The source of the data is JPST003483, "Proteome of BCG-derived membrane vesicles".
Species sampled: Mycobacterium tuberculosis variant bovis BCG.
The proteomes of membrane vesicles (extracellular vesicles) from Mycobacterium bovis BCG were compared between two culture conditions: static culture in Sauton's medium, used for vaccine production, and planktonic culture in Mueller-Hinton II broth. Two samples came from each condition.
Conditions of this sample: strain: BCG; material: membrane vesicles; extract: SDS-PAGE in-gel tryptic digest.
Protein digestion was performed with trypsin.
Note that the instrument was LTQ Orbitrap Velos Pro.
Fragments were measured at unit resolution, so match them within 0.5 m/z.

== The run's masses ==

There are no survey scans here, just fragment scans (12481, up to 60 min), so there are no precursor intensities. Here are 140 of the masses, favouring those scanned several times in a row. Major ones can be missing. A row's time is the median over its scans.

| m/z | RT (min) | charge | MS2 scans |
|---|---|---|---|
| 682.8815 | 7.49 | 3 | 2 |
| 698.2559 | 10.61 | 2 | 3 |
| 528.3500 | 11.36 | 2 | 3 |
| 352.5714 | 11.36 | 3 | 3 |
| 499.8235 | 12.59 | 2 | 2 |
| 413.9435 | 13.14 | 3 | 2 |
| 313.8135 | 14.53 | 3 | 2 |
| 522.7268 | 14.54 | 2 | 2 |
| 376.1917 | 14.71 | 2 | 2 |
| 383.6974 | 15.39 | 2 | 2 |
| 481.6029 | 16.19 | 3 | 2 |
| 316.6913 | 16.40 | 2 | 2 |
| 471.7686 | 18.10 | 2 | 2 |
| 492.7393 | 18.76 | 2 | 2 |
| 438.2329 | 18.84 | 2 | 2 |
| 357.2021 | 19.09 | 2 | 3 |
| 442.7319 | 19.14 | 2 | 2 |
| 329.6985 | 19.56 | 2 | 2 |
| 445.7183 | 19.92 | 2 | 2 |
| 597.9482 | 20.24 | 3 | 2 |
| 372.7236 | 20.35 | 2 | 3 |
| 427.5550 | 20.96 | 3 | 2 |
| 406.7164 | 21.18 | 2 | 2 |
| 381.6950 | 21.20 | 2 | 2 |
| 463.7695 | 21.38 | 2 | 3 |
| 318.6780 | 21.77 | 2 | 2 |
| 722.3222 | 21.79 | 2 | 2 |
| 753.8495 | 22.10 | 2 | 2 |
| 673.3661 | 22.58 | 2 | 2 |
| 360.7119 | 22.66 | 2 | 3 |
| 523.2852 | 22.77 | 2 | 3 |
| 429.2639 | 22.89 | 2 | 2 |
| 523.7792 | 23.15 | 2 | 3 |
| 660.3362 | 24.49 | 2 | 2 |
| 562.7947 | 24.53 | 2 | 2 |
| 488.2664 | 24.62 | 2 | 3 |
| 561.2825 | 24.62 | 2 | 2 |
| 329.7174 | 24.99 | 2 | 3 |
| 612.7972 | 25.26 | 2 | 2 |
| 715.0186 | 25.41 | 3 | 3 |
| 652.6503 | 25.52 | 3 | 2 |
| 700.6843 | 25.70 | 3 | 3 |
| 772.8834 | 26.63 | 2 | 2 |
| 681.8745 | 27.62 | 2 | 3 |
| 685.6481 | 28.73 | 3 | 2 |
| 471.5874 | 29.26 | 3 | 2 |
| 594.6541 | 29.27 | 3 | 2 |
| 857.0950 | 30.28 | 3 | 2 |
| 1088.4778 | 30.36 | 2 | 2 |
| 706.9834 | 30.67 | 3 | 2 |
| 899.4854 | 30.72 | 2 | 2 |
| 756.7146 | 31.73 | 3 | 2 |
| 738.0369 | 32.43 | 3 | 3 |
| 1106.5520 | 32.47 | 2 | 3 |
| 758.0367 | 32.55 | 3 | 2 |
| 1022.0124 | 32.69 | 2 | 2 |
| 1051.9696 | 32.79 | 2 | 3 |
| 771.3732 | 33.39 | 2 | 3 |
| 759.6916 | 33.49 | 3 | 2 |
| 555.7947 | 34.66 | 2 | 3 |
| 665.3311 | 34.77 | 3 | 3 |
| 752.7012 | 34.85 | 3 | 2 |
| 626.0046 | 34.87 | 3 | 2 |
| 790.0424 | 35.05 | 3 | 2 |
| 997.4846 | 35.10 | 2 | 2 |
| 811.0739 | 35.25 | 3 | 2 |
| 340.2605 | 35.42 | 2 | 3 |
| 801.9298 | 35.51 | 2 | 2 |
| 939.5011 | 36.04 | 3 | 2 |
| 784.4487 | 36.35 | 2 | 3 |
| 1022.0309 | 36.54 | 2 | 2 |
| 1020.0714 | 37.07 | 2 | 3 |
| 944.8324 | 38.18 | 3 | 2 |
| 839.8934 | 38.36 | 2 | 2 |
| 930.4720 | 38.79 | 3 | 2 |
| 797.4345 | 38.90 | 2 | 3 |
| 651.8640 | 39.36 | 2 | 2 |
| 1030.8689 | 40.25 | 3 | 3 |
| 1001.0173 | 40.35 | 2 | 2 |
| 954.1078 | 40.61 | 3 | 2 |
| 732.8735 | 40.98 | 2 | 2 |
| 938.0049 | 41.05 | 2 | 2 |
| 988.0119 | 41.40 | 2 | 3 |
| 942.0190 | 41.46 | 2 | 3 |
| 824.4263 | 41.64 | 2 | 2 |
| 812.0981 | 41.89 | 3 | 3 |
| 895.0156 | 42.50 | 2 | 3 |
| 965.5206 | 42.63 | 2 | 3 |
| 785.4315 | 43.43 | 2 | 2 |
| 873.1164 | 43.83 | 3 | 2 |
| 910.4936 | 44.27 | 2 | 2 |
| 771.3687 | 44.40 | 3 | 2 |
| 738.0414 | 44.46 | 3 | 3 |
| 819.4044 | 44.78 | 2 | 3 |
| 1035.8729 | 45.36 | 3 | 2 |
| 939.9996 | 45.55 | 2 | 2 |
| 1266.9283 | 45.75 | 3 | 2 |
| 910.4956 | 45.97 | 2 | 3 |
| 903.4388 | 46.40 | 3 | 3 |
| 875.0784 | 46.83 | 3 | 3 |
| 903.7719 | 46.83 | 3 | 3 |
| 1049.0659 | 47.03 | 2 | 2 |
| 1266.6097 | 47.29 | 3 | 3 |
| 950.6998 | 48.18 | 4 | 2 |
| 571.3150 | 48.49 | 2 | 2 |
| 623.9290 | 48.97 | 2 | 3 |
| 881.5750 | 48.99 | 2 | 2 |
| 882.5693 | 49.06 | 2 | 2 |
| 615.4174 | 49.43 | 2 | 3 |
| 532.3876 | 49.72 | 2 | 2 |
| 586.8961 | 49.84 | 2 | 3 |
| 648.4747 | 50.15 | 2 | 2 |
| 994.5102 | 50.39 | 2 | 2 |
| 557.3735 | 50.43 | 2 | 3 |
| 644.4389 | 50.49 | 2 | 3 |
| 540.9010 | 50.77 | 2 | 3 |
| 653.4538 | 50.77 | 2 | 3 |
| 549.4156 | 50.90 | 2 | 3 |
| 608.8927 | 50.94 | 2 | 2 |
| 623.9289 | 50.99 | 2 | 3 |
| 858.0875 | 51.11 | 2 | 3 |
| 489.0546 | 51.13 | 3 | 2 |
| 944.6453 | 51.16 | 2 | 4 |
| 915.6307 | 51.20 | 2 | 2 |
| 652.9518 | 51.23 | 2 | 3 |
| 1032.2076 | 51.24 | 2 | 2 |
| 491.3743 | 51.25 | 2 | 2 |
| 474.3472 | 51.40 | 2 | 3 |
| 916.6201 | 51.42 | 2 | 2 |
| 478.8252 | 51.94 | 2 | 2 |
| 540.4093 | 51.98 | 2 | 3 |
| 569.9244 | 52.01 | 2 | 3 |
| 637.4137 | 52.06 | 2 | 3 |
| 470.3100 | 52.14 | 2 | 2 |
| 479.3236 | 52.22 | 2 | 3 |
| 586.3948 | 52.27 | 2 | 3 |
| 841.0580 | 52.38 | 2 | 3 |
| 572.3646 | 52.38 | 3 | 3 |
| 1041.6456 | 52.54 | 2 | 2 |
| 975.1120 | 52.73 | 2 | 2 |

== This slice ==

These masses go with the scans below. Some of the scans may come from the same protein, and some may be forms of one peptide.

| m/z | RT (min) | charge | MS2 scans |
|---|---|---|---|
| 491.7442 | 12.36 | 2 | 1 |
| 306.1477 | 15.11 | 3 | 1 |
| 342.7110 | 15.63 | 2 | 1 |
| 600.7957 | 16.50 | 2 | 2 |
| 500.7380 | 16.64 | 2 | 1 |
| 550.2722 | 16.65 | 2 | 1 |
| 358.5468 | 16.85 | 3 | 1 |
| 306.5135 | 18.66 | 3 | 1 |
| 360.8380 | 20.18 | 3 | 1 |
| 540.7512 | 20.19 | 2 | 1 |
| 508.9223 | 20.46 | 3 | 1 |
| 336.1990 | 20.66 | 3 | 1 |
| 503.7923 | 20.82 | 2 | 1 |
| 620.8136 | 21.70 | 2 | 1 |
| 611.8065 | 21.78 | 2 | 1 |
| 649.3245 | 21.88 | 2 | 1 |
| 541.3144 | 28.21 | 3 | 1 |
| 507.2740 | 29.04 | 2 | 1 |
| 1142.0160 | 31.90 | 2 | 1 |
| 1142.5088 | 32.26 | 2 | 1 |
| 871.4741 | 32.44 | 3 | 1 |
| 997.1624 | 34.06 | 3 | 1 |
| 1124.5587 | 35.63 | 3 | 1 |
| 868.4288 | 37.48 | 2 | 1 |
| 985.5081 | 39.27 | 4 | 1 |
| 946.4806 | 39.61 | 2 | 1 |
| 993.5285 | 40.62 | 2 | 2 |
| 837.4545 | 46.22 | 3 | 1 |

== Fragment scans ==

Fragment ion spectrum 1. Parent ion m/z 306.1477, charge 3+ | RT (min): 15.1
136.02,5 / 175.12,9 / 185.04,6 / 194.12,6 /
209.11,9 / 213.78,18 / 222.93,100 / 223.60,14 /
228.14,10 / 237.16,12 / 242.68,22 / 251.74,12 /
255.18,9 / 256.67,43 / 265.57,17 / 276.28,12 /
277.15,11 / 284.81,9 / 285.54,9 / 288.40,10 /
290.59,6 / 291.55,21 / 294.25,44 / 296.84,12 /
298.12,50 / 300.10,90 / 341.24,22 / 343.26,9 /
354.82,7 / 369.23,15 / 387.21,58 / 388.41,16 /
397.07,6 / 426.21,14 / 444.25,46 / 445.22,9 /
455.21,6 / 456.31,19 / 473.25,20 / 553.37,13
Best match: unidentified

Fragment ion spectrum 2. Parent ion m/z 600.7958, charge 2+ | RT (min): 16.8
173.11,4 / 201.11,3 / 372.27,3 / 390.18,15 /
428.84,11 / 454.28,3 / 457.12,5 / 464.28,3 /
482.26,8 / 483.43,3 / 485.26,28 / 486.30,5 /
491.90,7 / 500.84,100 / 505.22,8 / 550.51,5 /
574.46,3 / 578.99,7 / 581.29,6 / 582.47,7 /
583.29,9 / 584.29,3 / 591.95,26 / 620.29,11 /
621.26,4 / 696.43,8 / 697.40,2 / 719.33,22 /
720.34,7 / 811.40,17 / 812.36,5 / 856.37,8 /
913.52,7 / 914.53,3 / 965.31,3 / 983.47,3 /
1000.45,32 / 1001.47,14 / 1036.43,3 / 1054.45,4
Best match: TVSGHVDDATAK
Confidence: almost certain
Annotation: 500.84 -> y10²⁺, 1000.45 -> y10, 591.95 -> prec-H2O²⁺, 719.33 -> y7, 811.40 -> b8, 390.18 -> y4, 1001.47 -> y10 iso1, 620.29 -> y6, 428.84 -> y8²⁺, 505.22 -> y5, 482.26 -> b5, 696.43 -> b7, 856.37 -> y8, 913.52 -> y9, 720.34 -> y7 iso1, 581.29 -> b6, 457.12 -> y9²⁺, 812.36 -> b8 iso1, 173.11 -> a2, 1054.45 -> b11, 621.26 -> y6 iso1, 483.43 -> b5 iso1, 464.28 -> b5-H2O, 372.27 -> y4-H2O, 914.53 -> y9 iso1, 454.28 -> a5, 1036.43 -> b11-H2O, 697.40 -> b7 iso1

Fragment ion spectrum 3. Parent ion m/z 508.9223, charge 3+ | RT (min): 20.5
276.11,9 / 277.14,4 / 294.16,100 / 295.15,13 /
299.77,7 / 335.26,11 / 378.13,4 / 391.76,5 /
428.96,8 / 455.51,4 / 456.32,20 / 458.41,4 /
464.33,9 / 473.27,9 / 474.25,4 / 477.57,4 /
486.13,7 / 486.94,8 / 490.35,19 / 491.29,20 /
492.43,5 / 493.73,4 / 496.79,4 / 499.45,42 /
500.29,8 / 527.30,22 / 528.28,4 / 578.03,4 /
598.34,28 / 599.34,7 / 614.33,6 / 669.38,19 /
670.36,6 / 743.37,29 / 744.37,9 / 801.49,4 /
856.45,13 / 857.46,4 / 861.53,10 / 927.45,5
Best match: RVDQDELAAASH(cam)R
Confidence: more likely than not
Annotation: 499.45 -> b4 or b9²⁺, 743.37 -> b6, 598.34 -> y5, 527.30 -> y4, 456.32 -> y3 or y8²⁺, 669.38 -> y6, 856.45 -> b7, 335.26 -> y6²⁺, 464.33 -> b8²⁺, 744.37 -> b6 iso1, 428.96 -> b7²⁺, 599.34 -> y5 iso1, 299.77 -> y5²⁺, 670.36 -> y6 iso1, 614.33 -> b5, 927.45 -> b8, 391.76 -> y7²⁺, 857.46 -> b7 iso1, 528.28 -> y4 iso1, 578.03 -> y10²⁺

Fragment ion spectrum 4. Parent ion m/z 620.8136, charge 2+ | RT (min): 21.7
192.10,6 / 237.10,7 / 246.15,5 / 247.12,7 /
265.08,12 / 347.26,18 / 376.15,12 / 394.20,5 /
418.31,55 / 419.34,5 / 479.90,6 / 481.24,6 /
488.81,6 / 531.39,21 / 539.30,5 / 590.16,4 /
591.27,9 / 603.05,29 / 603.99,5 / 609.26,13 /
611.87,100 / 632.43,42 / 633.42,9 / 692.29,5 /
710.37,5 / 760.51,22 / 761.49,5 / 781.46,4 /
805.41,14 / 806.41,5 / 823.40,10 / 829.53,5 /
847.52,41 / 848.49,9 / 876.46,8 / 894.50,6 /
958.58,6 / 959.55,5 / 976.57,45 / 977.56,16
Best match: YTESQTIATAR
Confidence: almost certain
Annotation: 611.87 -> prec-H2O²⁺, 418.31 -> y4, 976.57 -> y9, 632.43 -> y6, 847.52 -> y8, 760.51 -> y7, 531.39 -> y5, 347.26 -> y3, 805.41 -> b7-H2O, 609.26 -> b5, 265.08 -> b2, 376.15 -> b3-H2O, 823.40 -> b7, 848.49 -> y8 iso1, 591.27 -> b5-H2O, 633.42 -> y6 iso1, 876.46 -> b8-H2O, 247.12 -> b2-H2O, 237.10 -> a2, 894.50 -> b8, 958.58 -> y9-H2O, 488.81 -> y9²⁺, 481.24 -> b4, 479.90 -> y9-H2O²⁺, 539.30 -> y10²⁺, 710.37 -> b6, 692.29 -> b6-H2O, 394.20 -> b3, 246.15 -> y2, 419.34 -> y4 iso1, 761.49 -> y7 iso1, 829.53 -> y8-H2O

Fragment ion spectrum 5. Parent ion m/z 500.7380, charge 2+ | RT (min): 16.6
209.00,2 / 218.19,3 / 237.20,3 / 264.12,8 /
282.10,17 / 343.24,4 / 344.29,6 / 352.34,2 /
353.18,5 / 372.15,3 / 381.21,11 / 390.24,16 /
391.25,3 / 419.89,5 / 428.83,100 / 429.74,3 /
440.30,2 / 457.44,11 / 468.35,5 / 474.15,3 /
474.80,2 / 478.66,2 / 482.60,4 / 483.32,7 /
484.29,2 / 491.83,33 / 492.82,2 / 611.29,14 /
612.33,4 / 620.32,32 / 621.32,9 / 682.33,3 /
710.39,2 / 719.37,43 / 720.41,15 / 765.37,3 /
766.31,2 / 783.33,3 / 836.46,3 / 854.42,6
Against scan 2, this peptide measures about 200.12 Da lighter. Shared peaks include that scan's y4, y6, y7, y8²⁺ and y9²⁺. Moved by the same mass: scan 2's b5 to 282.10 (b3 here), b6 to 381.21 (b4 here), b8 to 611.29 (b6 here), b11 to 854.42 (b9 here).
Best match: SGHVDDATAK
Confidence: almost certain
Annotation: 428.83 -> y8²⁺, 719.37 -> y7, 491.83 -> prec-H2O²⁺, 620.32 -> y6, 282.10 -> b3, 390.24 -> y4, 720.41 -> y7 iso1, 611.29 -> b6, 457.44 -> y9²⁺, 381.21 -> b4, 621.32 -> y6 iso1, 264.12 -> b3-H2O, 854.42 -> b9, 353.18 -> a4, 612.33 -> b6 iso1, 372.15 -> y4-H2O, 836.46 -> b9-H2O, 783.33 -> b8, 391.25 -> y4 iso1, 682.33 -> b7, 218.19 -> y2, 765.37 -> b8-H2O

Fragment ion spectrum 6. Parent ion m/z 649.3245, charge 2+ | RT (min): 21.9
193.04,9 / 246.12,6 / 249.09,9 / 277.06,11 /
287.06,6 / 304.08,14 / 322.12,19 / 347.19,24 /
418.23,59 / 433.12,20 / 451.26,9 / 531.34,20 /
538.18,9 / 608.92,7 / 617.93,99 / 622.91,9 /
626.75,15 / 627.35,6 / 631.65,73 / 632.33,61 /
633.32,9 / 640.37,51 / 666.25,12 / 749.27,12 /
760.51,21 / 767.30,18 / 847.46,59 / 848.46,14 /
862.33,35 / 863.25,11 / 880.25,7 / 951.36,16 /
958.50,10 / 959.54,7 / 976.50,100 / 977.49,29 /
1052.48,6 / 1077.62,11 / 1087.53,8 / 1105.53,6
Against scan 4, this peptide measures about 57.02 Da heavier. The peaks in common include scan 4's y2, y3, y4, y5, y6, y7, y8 and y9. Moved by the same mass: that scan's b2 to 322.12, b3 to 451.26, b4 to 538.18, b5 to 666.25, b6 to 767.30.
Best match: (cam)-YTESQTIATAR
Confidence: highly likely
Annotation: 976.50 -> y9, 632.33 -> y6, 847.46 -> y8, 418.23 -> y4, 640.37 -> prec-H2O²⁺, 862.33 -> b7-H2O, 977.49 -> y9 iso1, 347.19 -> y3, 760.51 -> y7, 433.12 -> b3-H2O, 531.34 -> y5, 322.12 -> b2, 767.30 -> b6, 951.36 -> b8, 304.08 -> b2-H2O, 848.46 -> y8 iso1, 666.25 -> b5, 749.27 -> b6-H2O, 863.25 -> b7-H2O iso1, 1077.62 -> y10, 958.50 -> y9-H2O, 193.04 -> a1, 633.32 -> y6 iso1, 538.18 -> b4, 451.26 -> b3, 880.25 -> b7, 1052.48 -> b9, 246.12 -> y2, 1105.53 -> b10-H2O

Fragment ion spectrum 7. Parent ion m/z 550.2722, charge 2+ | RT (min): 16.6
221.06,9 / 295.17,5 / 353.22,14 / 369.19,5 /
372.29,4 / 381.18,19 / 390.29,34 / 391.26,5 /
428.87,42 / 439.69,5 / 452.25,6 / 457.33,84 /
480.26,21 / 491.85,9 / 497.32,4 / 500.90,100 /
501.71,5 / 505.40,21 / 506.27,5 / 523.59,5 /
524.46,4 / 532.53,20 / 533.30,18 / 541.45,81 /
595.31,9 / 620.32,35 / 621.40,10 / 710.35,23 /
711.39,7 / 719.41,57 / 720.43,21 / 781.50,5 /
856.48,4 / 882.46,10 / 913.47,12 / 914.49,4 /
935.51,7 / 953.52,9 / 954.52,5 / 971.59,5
Against scan 5, this peptide measures about 99.07 Da heavier. Recurring here: that scan's y4, y6, y7, y8²⁺ and y9²⁺. Moved by the same mass: that scan's b3 to 381.18 (b4 here), b4 to 480.26 (b5 here), b6 to 710.35 (b7 here), b7 to 781.50 (b8 here), b8 to 882.46 (b9 here).
Best match: VSGHVDDATAK
Confidence: almost certain
Annotation: 500.90 -> y10²⁺, 457.33 -> y9²⁺, 541.45 -> prec-H2O²⁺, 719.41 -> y7, 428.87 -> y8²⁺, 620.32 -> y6, 390.29 -> y4, 710.35 -> b7, 480.26 -> b5, 505.40 -> y5, 720.43 -> y7 iso1, 381.18 -> b4, 353.22 -> a4, 913.47 -> y9, 621.40 -> y6 iso1, 882.46 -> b9, 491.85 -> y10-H2O²⁺, 953.52 -> b10, 595.31 -> b6, 935.51 -> b10-H2O, 711.39 -> b7 iso1, 452.25 -> a5, 506.27 -> y5 iso1, 781.50 -> b8, 954.52 -> b10 iso1, 391.26 -> y4 iso1, 914.49 -> y9 iso1, 856.48 -> y8, 372.29 -> y4-H2O

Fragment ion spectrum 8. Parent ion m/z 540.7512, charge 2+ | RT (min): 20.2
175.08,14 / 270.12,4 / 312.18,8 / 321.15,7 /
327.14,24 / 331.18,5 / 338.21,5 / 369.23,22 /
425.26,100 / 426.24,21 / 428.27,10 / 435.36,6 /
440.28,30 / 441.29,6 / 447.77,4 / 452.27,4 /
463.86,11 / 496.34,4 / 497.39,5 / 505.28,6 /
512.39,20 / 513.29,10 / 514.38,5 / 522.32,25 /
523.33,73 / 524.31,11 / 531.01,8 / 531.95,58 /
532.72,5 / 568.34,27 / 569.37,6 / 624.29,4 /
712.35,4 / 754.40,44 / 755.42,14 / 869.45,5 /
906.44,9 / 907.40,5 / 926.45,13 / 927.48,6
Best match: GPGDWQAGHR
Confidence: almost certain
Annotation: 531.95 -> prec-H2O²⁺, 754.40 -> y6, 440.28 -> y4, 568.34 -> y5, 327.14 -> b4, 369.23 -> y3, 512.39 -> y9²⁺, 755.42 -> y6 iso1, 175.08 -> y1, 926.45 -> y8, 463.86 -> y8²⁺, 906.44 -> b9, 312.18 -> y2, 441.29 -> y4 iso1, 435.36 -> y7²⁺, 927.48 -> y8 iso1, 569.37 -> y5 iso1, 869.45 -> y7, 907.40 -> b9 iso1, 624.29 -> b6-NH3, 712.35 -> b7

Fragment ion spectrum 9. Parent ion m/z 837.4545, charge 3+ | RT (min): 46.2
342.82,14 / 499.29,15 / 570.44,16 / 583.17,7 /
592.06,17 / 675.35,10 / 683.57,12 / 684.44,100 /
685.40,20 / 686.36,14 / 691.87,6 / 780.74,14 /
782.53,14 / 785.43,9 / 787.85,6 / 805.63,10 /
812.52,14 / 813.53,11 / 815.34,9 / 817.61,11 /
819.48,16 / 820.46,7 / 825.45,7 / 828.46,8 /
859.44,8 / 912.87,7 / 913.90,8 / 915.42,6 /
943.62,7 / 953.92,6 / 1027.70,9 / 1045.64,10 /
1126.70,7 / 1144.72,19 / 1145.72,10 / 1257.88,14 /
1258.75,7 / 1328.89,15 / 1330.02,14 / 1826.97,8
Best match: VGSIFDIVDVVLAPTTAQPPPM(ox)AR
Confidence: highly likely
Annotation: 684.44 -> y6, 685.40 -> y6 iso1, 1144.72 -> b11, 592.06 -> y11²⁺, 570.44 -> y5-NH3, 1328.89 -> b13, 1257.88 -> b12, 812.52 -> y7, 342.82 -> y6²⁺, 1330.02 -> b13 iso1, 805.63 -> b16-H2O²⁺, 1045.64 -> b10, 1145.72 -> b11 iso1, 1027.70 -> b10-H2O, 1826.97 -> b18, 913.90 -> b18²⁺, 1258.75 -> b12 iso1, 1126.70 -> b11-H2O

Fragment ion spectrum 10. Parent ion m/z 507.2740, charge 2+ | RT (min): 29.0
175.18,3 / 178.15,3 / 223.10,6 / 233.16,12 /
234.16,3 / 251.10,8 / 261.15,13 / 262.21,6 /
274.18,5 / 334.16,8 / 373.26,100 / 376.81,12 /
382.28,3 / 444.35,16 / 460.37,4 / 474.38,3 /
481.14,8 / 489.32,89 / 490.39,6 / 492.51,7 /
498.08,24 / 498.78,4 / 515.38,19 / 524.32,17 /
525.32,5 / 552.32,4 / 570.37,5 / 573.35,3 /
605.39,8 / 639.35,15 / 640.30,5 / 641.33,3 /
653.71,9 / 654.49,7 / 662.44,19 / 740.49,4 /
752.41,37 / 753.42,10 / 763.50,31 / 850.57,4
Best match: YSTFAAVVR
Confidence: almost certain
Annotation: 373.26 -> y3, 763.50 -> y7, 498.08 -> prec-H2O²⁺, 662.44 -> y6, 515.38 -> y5, 444.35 -> y4, 233.16 -> b2-H2O, 334.16 -> b3-H2O, 251.10 -> b2, 223.10 -> a2, 274.18 -> y2, 570.37 -> b5, 850.57 -> y8, 740.49 -> b7, 552.32 -> b5-H2O, 641.33 -> b6, 382.28 -> y7²⁺, 175.18 -> y1

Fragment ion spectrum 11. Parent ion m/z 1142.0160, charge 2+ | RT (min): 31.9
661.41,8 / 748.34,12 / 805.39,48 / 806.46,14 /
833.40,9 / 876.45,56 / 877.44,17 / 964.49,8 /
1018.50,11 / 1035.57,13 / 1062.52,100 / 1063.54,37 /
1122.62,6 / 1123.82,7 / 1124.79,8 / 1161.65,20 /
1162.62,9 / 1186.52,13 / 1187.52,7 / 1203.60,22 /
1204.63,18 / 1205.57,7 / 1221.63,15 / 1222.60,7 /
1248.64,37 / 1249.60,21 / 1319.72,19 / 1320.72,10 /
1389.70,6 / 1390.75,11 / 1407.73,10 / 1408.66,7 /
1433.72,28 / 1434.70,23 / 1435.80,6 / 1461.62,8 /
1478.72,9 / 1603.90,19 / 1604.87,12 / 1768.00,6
Best match: ANDTDYGLNASVWAGSTAEGQR
Confidence: highly likely
Annotation: 1062.52 -> y10, 876.45 -> y9, 805.39 -> y8, 1248.64 -> y12, 1063.54 -> y10 iso1, 1433.72 -> y14, 1434.70 -> y14 iso1, 1203.60 -> b12-H2O, 1249.60 -> y12 iso1, 1161.65 -> y11, 1319.72 -> y13, 1603.90 -> y16, 1204.63 -> b12-H2O iso1, 877.44 -> y9 iso1, 1221.63 -> b12, 806.46 -> y8 iso1, 1035.57 -> b10, 1604.87 -> y16 iso1, 748.34 -> y7, 1018.50 -> b10-NH3, 1407.73 -> b13, 1320.72 -> y13 iso1, 1162.62 -> y11 iso1, 833.40 -> b8-NH3, 1478.72 -> b14, 1461.62 -> b14-NH3, 661.41 -> y6, 964.49 -> b9, 1408.66 -> b13 iso1, 1222.60 -> b12 iso1, 1389.70 -> b13-H2O, 1122.62 -> b11

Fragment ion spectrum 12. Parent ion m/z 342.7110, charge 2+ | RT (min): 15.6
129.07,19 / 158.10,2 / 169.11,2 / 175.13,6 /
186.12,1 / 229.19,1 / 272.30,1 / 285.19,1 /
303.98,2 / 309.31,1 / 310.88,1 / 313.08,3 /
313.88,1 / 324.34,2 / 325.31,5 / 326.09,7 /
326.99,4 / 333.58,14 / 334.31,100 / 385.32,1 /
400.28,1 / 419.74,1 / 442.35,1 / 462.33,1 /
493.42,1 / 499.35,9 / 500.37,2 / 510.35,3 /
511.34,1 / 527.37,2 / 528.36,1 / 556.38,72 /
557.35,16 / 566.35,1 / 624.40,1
Best match: KGGGPLR
Confidence: almost certain
Annotation: 556.38 -> y6, 557.35 -> y6 iso1, 333.58 -> prec-H2O²⁺, 499.35 -> y5, 175.13 -> y1, 510.35 -> b6, 169.11 -> b2-NH3, 500.37 -> y5 iso1, 511.34 -> b6 iso1

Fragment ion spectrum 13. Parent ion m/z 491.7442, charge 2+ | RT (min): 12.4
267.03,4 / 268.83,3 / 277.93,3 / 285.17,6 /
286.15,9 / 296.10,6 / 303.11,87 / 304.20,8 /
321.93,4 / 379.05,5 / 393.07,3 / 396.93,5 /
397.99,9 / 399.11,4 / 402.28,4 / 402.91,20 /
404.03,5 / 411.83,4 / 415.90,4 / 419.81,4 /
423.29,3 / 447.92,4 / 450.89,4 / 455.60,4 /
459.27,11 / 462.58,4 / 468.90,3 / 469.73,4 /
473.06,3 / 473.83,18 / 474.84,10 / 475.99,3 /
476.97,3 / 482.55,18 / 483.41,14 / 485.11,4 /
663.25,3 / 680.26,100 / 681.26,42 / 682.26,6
Best match: no peptide assigned

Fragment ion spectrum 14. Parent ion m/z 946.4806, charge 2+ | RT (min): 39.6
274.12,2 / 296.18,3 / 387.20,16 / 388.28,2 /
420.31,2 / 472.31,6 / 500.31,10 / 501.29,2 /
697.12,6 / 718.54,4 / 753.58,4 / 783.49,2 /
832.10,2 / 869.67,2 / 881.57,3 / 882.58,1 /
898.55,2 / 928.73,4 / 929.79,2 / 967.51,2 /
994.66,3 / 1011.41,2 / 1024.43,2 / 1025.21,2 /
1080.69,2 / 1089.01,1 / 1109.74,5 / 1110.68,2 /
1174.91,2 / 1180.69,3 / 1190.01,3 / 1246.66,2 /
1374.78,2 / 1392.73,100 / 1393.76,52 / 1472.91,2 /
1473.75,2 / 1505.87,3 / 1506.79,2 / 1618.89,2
Best match: LC(cam)LIPDADLYNAITSGR
Confidence: almost certain
Annotation: 1392.73 -> y13, 1393.76 -> y13 iso1, 387.20 -> b3, 500.31 -> b4, 472.31 -> a4, 697.12 -> y13²⁺, 1109.74 -> y10, 753.58 -> y14²⁺, 718.54 -> y7, 1505.87 -> y14, 881.57 -> y8, 994.66 -> y9, 1180.69 -> y11, 420.31 -> y4, 1506.79 -> y14 iso1, 274.12 -> b2, 1472.91 -> b13, 501.29 -> b4 iso1, 898.55 -> b8, 388.28 -> b3 iso1, 1110.68 -> y10 iso1, 1374.78 -> y13-H2O, 1473.75 -> b13 iso1, 783.49 -> b7, 882.58 -> y8 iso1

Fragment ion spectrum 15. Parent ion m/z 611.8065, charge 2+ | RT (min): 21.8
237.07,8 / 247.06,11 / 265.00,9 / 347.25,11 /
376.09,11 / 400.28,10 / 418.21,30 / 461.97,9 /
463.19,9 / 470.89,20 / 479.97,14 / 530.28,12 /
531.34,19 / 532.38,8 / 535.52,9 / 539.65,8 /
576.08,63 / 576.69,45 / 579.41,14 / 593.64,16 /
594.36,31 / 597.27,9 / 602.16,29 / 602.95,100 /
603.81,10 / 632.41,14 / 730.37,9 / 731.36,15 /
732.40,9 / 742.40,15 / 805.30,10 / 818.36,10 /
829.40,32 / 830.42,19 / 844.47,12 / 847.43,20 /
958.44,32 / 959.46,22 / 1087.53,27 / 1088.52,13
Best match: YTE(-h2o)SQTIATAR
Confidence: about even
Other contenders: YTESQT(-h2o)IATAR - less likely; YTES(-h2o)QTIATAR - less likely
Annotation for the leading candidate: 602.95 -> prec-H2O²⁺, 958.44 -> y9, 418.21 -> y4, 470.89 -> y9-H2O²⁺, 847.43 -> y8, 531.34 -> y5, 742.40 -> y7-H2O, 632.41 -> y6, 479.97 -> y9²⁺, 530.28 -> y10²⁺, 347.25 -> y3, 376.09 -> b3, 247.06 -> b2-H2O, 400.28 -> y4-H2O, 805.30 -> b7, 265.00 -> b2, 463.19 -> b4, 532.38 -> y5 iso1, 237.07 -> a2

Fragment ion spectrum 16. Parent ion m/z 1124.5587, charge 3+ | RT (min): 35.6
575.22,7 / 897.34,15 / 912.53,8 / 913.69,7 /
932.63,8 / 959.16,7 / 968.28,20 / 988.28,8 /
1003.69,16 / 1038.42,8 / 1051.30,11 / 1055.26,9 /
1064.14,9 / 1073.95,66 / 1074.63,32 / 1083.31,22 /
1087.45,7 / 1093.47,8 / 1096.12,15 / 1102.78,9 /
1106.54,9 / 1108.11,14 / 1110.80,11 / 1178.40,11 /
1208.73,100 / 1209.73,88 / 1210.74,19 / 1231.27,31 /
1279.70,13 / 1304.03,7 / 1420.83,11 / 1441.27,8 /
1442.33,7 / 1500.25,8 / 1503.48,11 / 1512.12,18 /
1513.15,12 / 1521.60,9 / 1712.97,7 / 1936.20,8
Best match: LAM(ox)PSSGN(deam)GDAAYLAGEAVAAASAPAGAPATAGIGAVR
Confidence: about even
Annotation: 1208.73 -> y14, 1209.73 -> y14 iso1, 1073.95 -> b24-H2O²⁺, 968.28 -> b21²⁺ or y23²⁺, 1512.12 -> y35-H2O²⁺ or y35-NH3²⁺, 1003.69 -> b22²⁺, 897.34 -> b19²⁺, 1279.70 -> y15, 1093.47 -> y13-H2O, 932.63 -> b20²⁺, 1038.42 -> b23-H2O²⁺ or b23-NH3²⁺, 912.53 -> y10, 1936.20 -> y23, 959.16 -> b21-H2O²⁺, 575.22 -> a6

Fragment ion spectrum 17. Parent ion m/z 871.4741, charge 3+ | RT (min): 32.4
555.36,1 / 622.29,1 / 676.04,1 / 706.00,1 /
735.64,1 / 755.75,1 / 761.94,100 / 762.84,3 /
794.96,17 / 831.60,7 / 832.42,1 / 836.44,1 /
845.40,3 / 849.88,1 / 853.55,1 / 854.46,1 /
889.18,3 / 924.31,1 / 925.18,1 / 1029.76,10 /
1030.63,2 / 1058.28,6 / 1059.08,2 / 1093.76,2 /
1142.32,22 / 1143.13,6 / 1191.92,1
Best match: TEVPAGPLADPVN(deam)GQPRPAALTAALGK
Confidence: more likely than not
Annotation: 761.94 -> y24³⁺, 1142.32 -> y24²⁺, 794.96 -> y25³⁺, 1029.76 -> y21²⁺, 831.60 -> y17²⁺, 1058.28 -> y22²⁺, 889.18 -> y18²⁺, 1093.76 -> y23²⁺

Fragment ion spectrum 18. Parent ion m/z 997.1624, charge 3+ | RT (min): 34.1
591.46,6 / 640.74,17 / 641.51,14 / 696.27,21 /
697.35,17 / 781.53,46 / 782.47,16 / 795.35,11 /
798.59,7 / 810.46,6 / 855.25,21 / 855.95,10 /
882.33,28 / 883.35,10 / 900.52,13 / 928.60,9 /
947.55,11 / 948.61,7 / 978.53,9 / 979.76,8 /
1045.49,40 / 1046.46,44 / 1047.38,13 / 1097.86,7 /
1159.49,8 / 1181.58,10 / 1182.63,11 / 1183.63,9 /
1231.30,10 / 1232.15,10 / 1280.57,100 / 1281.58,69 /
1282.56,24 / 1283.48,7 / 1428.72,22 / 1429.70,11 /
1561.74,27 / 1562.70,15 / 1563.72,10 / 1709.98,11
Best match: VSDVKPPSSPVTSFPALPSTLSVGDDSM(ox)R
Confidence: almost certain
Annotation: 1280.57 -> y12, 781.53 -> y15²⁺, 1045.49 -> b21-H2O²⁺, 882.33 -> y8, 1561.74 -> y15, 1428.72 -> b14, 696.27 -> y6, 640.74 -> y12²⁺, 1562.70 -> y15 iso1, 947.55 -> b19²⁺, 1182.63 -> y23²⁺, 795.35 -> y7, 1709.98 -> b17, 1429.70 -> b14 iso1, 1231.30 -> y24²⁺, 883.35 -> y8 iso1, 855.95 -> b17²⁺, 1097.86 -> b22²⁺, 810.46 -> b8

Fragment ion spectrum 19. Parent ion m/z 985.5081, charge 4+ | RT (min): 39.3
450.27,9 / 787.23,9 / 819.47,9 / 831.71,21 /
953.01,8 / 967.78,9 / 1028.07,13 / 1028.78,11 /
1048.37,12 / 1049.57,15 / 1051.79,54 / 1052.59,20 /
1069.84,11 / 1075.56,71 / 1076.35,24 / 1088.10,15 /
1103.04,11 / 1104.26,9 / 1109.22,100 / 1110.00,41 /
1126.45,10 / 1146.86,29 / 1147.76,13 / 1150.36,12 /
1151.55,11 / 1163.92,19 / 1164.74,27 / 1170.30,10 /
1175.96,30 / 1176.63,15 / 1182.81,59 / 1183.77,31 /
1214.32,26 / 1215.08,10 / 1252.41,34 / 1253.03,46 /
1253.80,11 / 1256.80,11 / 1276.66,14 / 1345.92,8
Best match: LADDSLTAAM(ox)DTLLKPGDVATAPVHAVVTTEQQLFQR
Confidence: highly likely
Annotation: 1109.22 -> y31³⁺, 1075.56 -> y30³⁺, 1182.81 -> y22²⁺, 1051.79 -> y29³⁺, 1252.41 -> y35³⁺, 1175.96 -> y33³⁺, 1146.86 -> y32³⁺, 1214.32 -> y34³⁺, 831.71 -> y23³⁺, 1049.57 -> y8, 1028.07 -> y28³⁺, 1048.37 -> y19²⁺, 1150.36 -> y9, 1126.45 -> b33³⁺, 819.47 -> y6, 450.27 -> y3, 787.23 -> b8, 1345.92 -> b27²⁺

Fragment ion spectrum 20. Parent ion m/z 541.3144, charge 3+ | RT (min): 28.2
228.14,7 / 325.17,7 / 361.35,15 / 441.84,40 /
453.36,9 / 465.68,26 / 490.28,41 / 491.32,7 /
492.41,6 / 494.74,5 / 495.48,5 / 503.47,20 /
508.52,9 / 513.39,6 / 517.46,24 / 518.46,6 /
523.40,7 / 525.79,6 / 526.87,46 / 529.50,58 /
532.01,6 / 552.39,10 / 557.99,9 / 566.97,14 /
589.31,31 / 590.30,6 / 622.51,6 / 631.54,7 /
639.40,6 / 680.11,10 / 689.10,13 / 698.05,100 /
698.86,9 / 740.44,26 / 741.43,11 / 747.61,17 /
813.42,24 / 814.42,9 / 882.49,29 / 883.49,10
Best match: FQTLVKMPSKTLTK
Confidence: less likely
Annotation: 490.28 -> b4, 589.31 -> b5, 517.46 -> y9²⁺, 361.35 -> y3, 566.97 -> y10²⁺, 453.36 -> y8²⁺, 557.99 -> y10-H2O²⁺, 631.54 -> b11²⁺, 491.32 -> b4 iso1, 622.51 -> b11-H2O²⁺

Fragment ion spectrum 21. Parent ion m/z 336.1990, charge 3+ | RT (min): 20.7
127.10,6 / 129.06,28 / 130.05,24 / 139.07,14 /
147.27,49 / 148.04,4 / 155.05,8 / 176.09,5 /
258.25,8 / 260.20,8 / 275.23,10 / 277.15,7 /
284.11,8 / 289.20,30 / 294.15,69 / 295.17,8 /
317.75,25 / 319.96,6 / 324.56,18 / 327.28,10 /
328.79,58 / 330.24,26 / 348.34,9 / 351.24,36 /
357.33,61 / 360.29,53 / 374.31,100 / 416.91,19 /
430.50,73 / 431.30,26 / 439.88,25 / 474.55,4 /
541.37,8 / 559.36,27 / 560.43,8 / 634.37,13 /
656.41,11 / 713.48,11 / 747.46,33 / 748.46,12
Best match: RHGPEGLLK
Confidence: almost certain
Annotation: 374.31 -> b7²⁺, 430.50 -> y4 or b8²⁺, 294.15 -> b2, 357.33 -> y7²⁺, 328.79 -> y6²⁺, 147.27 -> y1, 351.24 -> b3, 747.46 -> b7, 289.20 -> b5²⁺, 129.06 -> y1-H2O or a1, 559.36 -> y5, 330.24 -> prec-H2O³⁺, 317.75 -> b6²⁺, 416.91 -> y8-H2O²⁺, 634.37 -> b6, 748.46 -> b7 iso1, 713.48 -> y7, 656.41 -> y6, 348.34 -> y7-H2O²⁺, 260.20 -> y2, 541.37 -> y5-H2O, 560.43 -> y5 iso1, 277.15 -> b2-NH3, 319.96 -> y6-H2O²⁺, 176.09 -> b3²⁺

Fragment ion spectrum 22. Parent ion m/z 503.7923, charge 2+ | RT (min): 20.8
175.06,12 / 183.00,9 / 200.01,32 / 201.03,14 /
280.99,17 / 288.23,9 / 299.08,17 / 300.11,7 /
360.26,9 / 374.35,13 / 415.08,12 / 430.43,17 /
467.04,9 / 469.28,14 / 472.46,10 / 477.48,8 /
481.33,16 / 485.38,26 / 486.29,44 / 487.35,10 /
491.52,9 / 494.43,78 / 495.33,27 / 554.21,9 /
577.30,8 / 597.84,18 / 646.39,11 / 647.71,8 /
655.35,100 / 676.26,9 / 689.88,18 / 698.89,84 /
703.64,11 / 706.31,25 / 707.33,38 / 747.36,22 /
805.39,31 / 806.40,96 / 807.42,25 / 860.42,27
Best match: RHGPEGLLK
Confidence: highly likely
Annotation: 494.43 -> prec-H2O²⁺, 860.42 -> b8, 747.36 -> b7, 430.43 -> y4, 374.35 -> b7²⁺, 577.30 -> b5

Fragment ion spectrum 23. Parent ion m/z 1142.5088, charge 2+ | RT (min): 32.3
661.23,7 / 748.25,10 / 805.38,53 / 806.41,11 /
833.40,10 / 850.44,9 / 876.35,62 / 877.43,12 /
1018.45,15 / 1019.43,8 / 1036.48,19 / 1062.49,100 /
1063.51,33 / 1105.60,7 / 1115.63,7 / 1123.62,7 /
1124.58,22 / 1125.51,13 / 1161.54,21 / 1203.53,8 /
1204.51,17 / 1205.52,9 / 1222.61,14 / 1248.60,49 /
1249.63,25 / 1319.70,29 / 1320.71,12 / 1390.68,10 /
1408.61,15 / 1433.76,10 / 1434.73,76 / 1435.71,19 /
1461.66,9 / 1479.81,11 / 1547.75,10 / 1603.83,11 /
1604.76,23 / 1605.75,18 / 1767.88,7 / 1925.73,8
Relative to scan 11, this peptide measures about 0.99 Da heavier. Shared peaks include scan 11's y6, y7, y8, y9, y10, y11, y12 and y13.
Best match: ANDTDYGLN(deam)ASVWAGSTAEGQR
Confidence: highly likely
Annotation: 1062.49 -> y10, 1434.73 -> y14, 876.35 -> y9, 805.38 -> y8, 1248.60 -> y12, 1063.51 -> y10 iso1, 1319.70 -> y13, 1249.63 -> y12 iso1, 1604.76 -> y16, 1161.54 -> y11, 1435.71 -> y14 iso1, 1036.48 -> b10, 1204.51 -> b12-H2O, 1408.61 -> b13, 1018.45 -> b10-H2O, 1222.61 -> b12, 877.43 -> y9 iso1, 1320.71 -> y13 iso1, 806.41 -> y8 iso1, 1479.81 -> b14, 748.25 -> y7, 1547.75 -> y15, 833.40 -> b8-NH3, 1390.68 -> b13-H2O, 850.44 -> b8, 1461.66 -> b14-H2O, 1105.60 -> b11-H2O, 1123.62 -> b11, 1767.88 -> y17, 661.23 -> y6

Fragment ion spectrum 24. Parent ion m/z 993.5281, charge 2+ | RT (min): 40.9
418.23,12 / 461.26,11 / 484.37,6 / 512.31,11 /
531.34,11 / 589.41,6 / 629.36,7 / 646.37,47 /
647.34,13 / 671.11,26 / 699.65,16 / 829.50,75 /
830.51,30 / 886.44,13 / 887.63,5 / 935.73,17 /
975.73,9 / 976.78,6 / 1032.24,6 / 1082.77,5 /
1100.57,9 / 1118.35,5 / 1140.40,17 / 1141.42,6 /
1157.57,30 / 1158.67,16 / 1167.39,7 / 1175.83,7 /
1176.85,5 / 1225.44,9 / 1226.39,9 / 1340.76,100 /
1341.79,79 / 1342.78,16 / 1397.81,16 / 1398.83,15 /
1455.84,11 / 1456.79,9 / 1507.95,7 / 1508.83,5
Best match: (cam)-VFNLDPPFGIPATVWQK
Confidence: less likely
Annotation: 1340.76 -> y12, 1341.79 -> y12 iso1, 829.50 -> y7, 646.37 -> b5, 830.51 -> y7 iso1, 1157.57 -> b10, 671.11 -> y12²⁺, 1158.67 -> b10 iso1, 647.34 -> b5 iso1, 418.23 -> b3, 461.26 -> y3, 1455.84 -> y13, 531.34 -> b4, 1456.79 -> y13 iso1, 1507.95 -> b14-H2O, 629.36 -> b5-NH3

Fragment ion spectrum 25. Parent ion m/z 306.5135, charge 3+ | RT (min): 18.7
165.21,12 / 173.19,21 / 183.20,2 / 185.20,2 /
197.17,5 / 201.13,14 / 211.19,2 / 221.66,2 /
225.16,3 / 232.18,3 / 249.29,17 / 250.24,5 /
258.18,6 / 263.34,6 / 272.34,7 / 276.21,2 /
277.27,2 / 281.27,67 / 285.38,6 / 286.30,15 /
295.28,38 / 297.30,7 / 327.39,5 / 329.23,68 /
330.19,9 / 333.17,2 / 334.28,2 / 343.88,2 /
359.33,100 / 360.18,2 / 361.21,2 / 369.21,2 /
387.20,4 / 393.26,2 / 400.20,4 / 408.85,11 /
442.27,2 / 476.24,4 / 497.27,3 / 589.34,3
Best match: TVM(ox)KLPGR
Confidence: almost certain
Annotation: 359.33 -> y6²⁺, 329.23 -> y3, 295.28 -> b5²⁺, 173.19 -> a2, 201.13 -> b2, 165.21 -> y3²⁺, 408.85 -> y7²⁺, 476.24 -> b4, 232.18 -> y2, 589.34 -> b5, 221.66 -> y4²⁺, 183.20 -> b2-H2O, 442.27 -> y4

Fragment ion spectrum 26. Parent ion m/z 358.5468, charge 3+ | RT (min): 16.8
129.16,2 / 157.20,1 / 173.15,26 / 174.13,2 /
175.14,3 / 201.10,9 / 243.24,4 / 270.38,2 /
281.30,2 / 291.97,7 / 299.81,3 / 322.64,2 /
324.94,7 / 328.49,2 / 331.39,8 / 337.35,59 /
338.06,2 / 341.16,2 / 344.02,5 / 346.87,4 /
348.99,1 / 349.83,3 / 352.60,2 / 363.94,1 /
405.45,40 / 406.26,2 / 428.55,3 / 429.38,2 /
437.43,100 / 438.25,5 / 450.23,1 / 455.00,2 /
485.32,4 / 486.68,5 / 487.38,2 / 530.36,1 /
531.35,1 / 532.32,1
Compared with scan 25, the neutral mass is about 156.10 Da heavier. Recurring here: that scan's b2. Moved by the same mass, divided by the ion's charge: scan 25's y3 to 485.32 (y4 here), y4²⁺ to 299.81 (y5²⁺ here), y6²⁺ to 437.43 (y7²⁺ here).
Best match: TVM(ox)KLPGRR
Confidence: almost certain
Annotation: 437.43 -> y7²⁺, 173.15 -> a2, 201.10 -> b2, 331.39 -> y2, 485.32 -> y4, 299.81 -> y5²⁺, 175.14 -> y1

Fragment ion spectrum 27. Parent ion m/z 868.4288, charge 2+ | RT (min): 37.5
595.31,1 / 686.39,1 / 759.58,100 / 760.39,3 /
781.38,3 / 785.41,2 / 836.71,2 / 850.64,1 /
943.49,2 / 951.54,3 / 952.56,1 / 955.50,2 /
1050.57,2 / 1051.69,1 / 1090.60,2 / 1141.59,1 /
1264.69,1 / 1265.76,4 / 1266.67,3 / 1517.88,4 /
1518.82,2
Best match: AM(ox)PPSSVVGLWTFDGR
Confidence: highly likely
Annotation: 759.58 -> y14²⁺, 1517.88 -> y14, 781.38 -> y6, 951.54 -> y8, 1050.57 -> y9, 955.50 -> b10, 1518.82 -> y14 iso1, 785.41 -> b8, 595.31 -> y5, 1141.59 -> b11, 686.39 -> b7, 952.56 -> y8 iso1, 1051.69 -> y9 iso1

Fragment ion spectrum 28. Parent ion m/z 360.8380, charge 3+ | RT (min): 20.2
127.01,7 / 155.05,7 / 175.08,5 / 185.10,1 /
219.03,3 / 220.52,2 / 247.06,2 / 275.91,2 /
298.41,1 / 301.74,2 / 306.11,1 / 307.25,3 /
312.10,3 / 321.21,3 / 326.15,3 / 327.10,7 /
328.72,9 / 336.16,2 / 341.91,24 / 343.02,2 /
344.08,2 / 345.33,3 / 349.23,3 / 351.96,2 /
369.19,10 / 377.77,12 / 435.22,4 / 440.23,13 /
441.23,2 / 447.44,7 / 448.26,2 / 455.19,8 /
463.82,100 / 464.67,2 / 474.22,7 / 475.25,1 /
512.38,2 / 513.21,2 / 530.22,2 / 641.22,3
Same neutral mass as scan 8, in a different charge state and at about the same time. Recurring here: scan 8's b4, y1, y2, y3, y4, y7²⁺, y8²⁺ and y9²⁺.
Best match: GPGDWQAGHR
Confidence: almost certain
Annotation: 463.82 -> y8²⁺, 341.91 -> y9³⁺, 440.23 -> y4, 377.77 -> y6²⁺, 369.19 -> y3, 155.05 -> b2, 127.01 -> a2, 327.10 -> b4, 175.08 -> y1, 435.22 -> y7²⁺, 321.21 -> b6²⁺, 641.22 -> b6, 312.10 -> y2, 512.38 -> y9²⁺, 441.23 -> y4 iso1

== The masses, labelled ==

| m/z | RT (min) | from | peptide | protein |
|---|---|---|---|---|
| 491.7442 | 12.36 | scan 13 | not assigned | - |
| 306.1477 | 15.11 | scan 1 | not assigned | - |
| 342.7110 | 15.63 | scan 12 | KGGGPLR | fadI |
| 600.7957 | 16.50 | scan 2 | TVSGHVDDATAK | gabD2 |
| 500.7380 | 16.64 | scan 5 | SGHVDDATAK | gabD2 |
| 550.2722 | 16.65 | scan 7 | VSGHVDDATAK | gabD2 |
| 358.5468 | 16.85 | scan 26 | TVM(ox)KLPGRR | gabD2 |
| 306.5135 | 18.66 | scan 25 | TVM(ox)KLPGR | gabD2 |
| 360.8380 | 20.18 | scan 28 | GPGDWQAGHR | Rv1836c |
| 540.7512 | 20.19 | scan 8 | GPGDWQAGHR | Rv1836c |
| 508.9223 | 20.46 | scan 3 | RVDQDELAAASH(cam)R (uncertain) | fadI, if the peptide is right |
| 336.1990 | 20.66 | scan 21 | RHGPEGLLK | gabD2 |
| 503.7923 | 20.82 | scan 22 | RHGPEGLLK | gabD2 |
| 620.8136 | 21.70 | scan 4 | YTESQTIATAR | gabD2 |
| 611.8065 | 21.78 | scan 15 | YTE(-h2o)SQTIATAR (site uncertain) | gabD2 |
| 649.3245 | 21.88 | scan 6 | (cam)-YTESQTIATAR | gabD2 |
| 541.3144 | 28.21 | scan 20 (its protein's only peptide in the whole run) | FQTLVKMPSKTLTK (only a guess) | Uncharacterized protein (A0A655AS05), if the peptide is right (rests on one peptide) |
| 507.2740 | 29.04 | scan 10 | YSTFAAVVR | Monooxygenase (A0A2I7W3X8) |
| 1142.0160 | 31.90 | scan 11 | ANDTDYGLNASVWAGSTAEGQR | gabD2 |
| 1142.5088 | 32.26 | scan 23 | ANDTDYGLN(deam)ASVWAGSTAEGQR | gabD2 |
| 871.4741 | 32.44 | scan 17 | TEVPAGPLADPVN(deam)GQPRPAALTAALGK (uncertain) | Rv1836c, if the peptide is right |
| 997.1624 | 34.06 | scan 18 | VSDVKPPSSPVTSFPALPSTLSVGDDSM(ox)R | Rv1836c |
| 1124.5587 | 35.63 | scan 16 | LAM(ox)PSSGN(deam)GDAAYLAGEAVAAASAPAGAPATAGIGAVR (only a guess) | Rv1836c, if the peptide is right |
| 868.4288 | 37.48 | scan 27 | AM(ox)PPSSVVGLWTFDGR | Rv1836c |
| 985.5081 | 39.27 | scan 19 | LADDSLTAAM(ox)DTLLKPGDVATAPVHAVVTTEQQLFQR | Rv1836c |
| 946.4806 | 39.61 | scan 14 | LC(cam)LIPDADLYNAITSGR | Monooxygenase (A0A2I7W3X8) |
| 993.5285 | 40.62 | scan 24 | (cam)-VFNLDPPFGIPATVWQK (only a guess) | gabD2, if the peptide is right |
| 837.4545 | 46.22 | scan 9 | VGSIFDIVDVVLAPTTAQPPPM(ox)AR | amiA2 |

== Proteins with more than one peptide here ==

- Scans 2, 4, 5, 6, 7, 11, 15, 21, 22, 23, 25 and 26: 8 peptides of Putative succinate-semialdehyde dehydrogenase [NADP(+)] 2 (gabD2, P9WNX7). These scans cover residues 338-349, 407-428, 466-485 and 510-518 of its 518 residues. Scan 24 may belong here too.
- Scans 8, 18, 19, 27 and 28: 4 peptides of Uncharacterized protein Rv1836c (Rv1836c, P9WLQ9). These scans cover residues 98-107, 343-379, 445-473 and 520-535 of its 677 residues. Scans 16 and 17 may belong here too.
- Scans 10 and 14: 2 peptides of Monooxygenase (CAB90_00643, A0A2I7W3X8). These scans cover residues 222-230 and 297-313 of its 486 residues.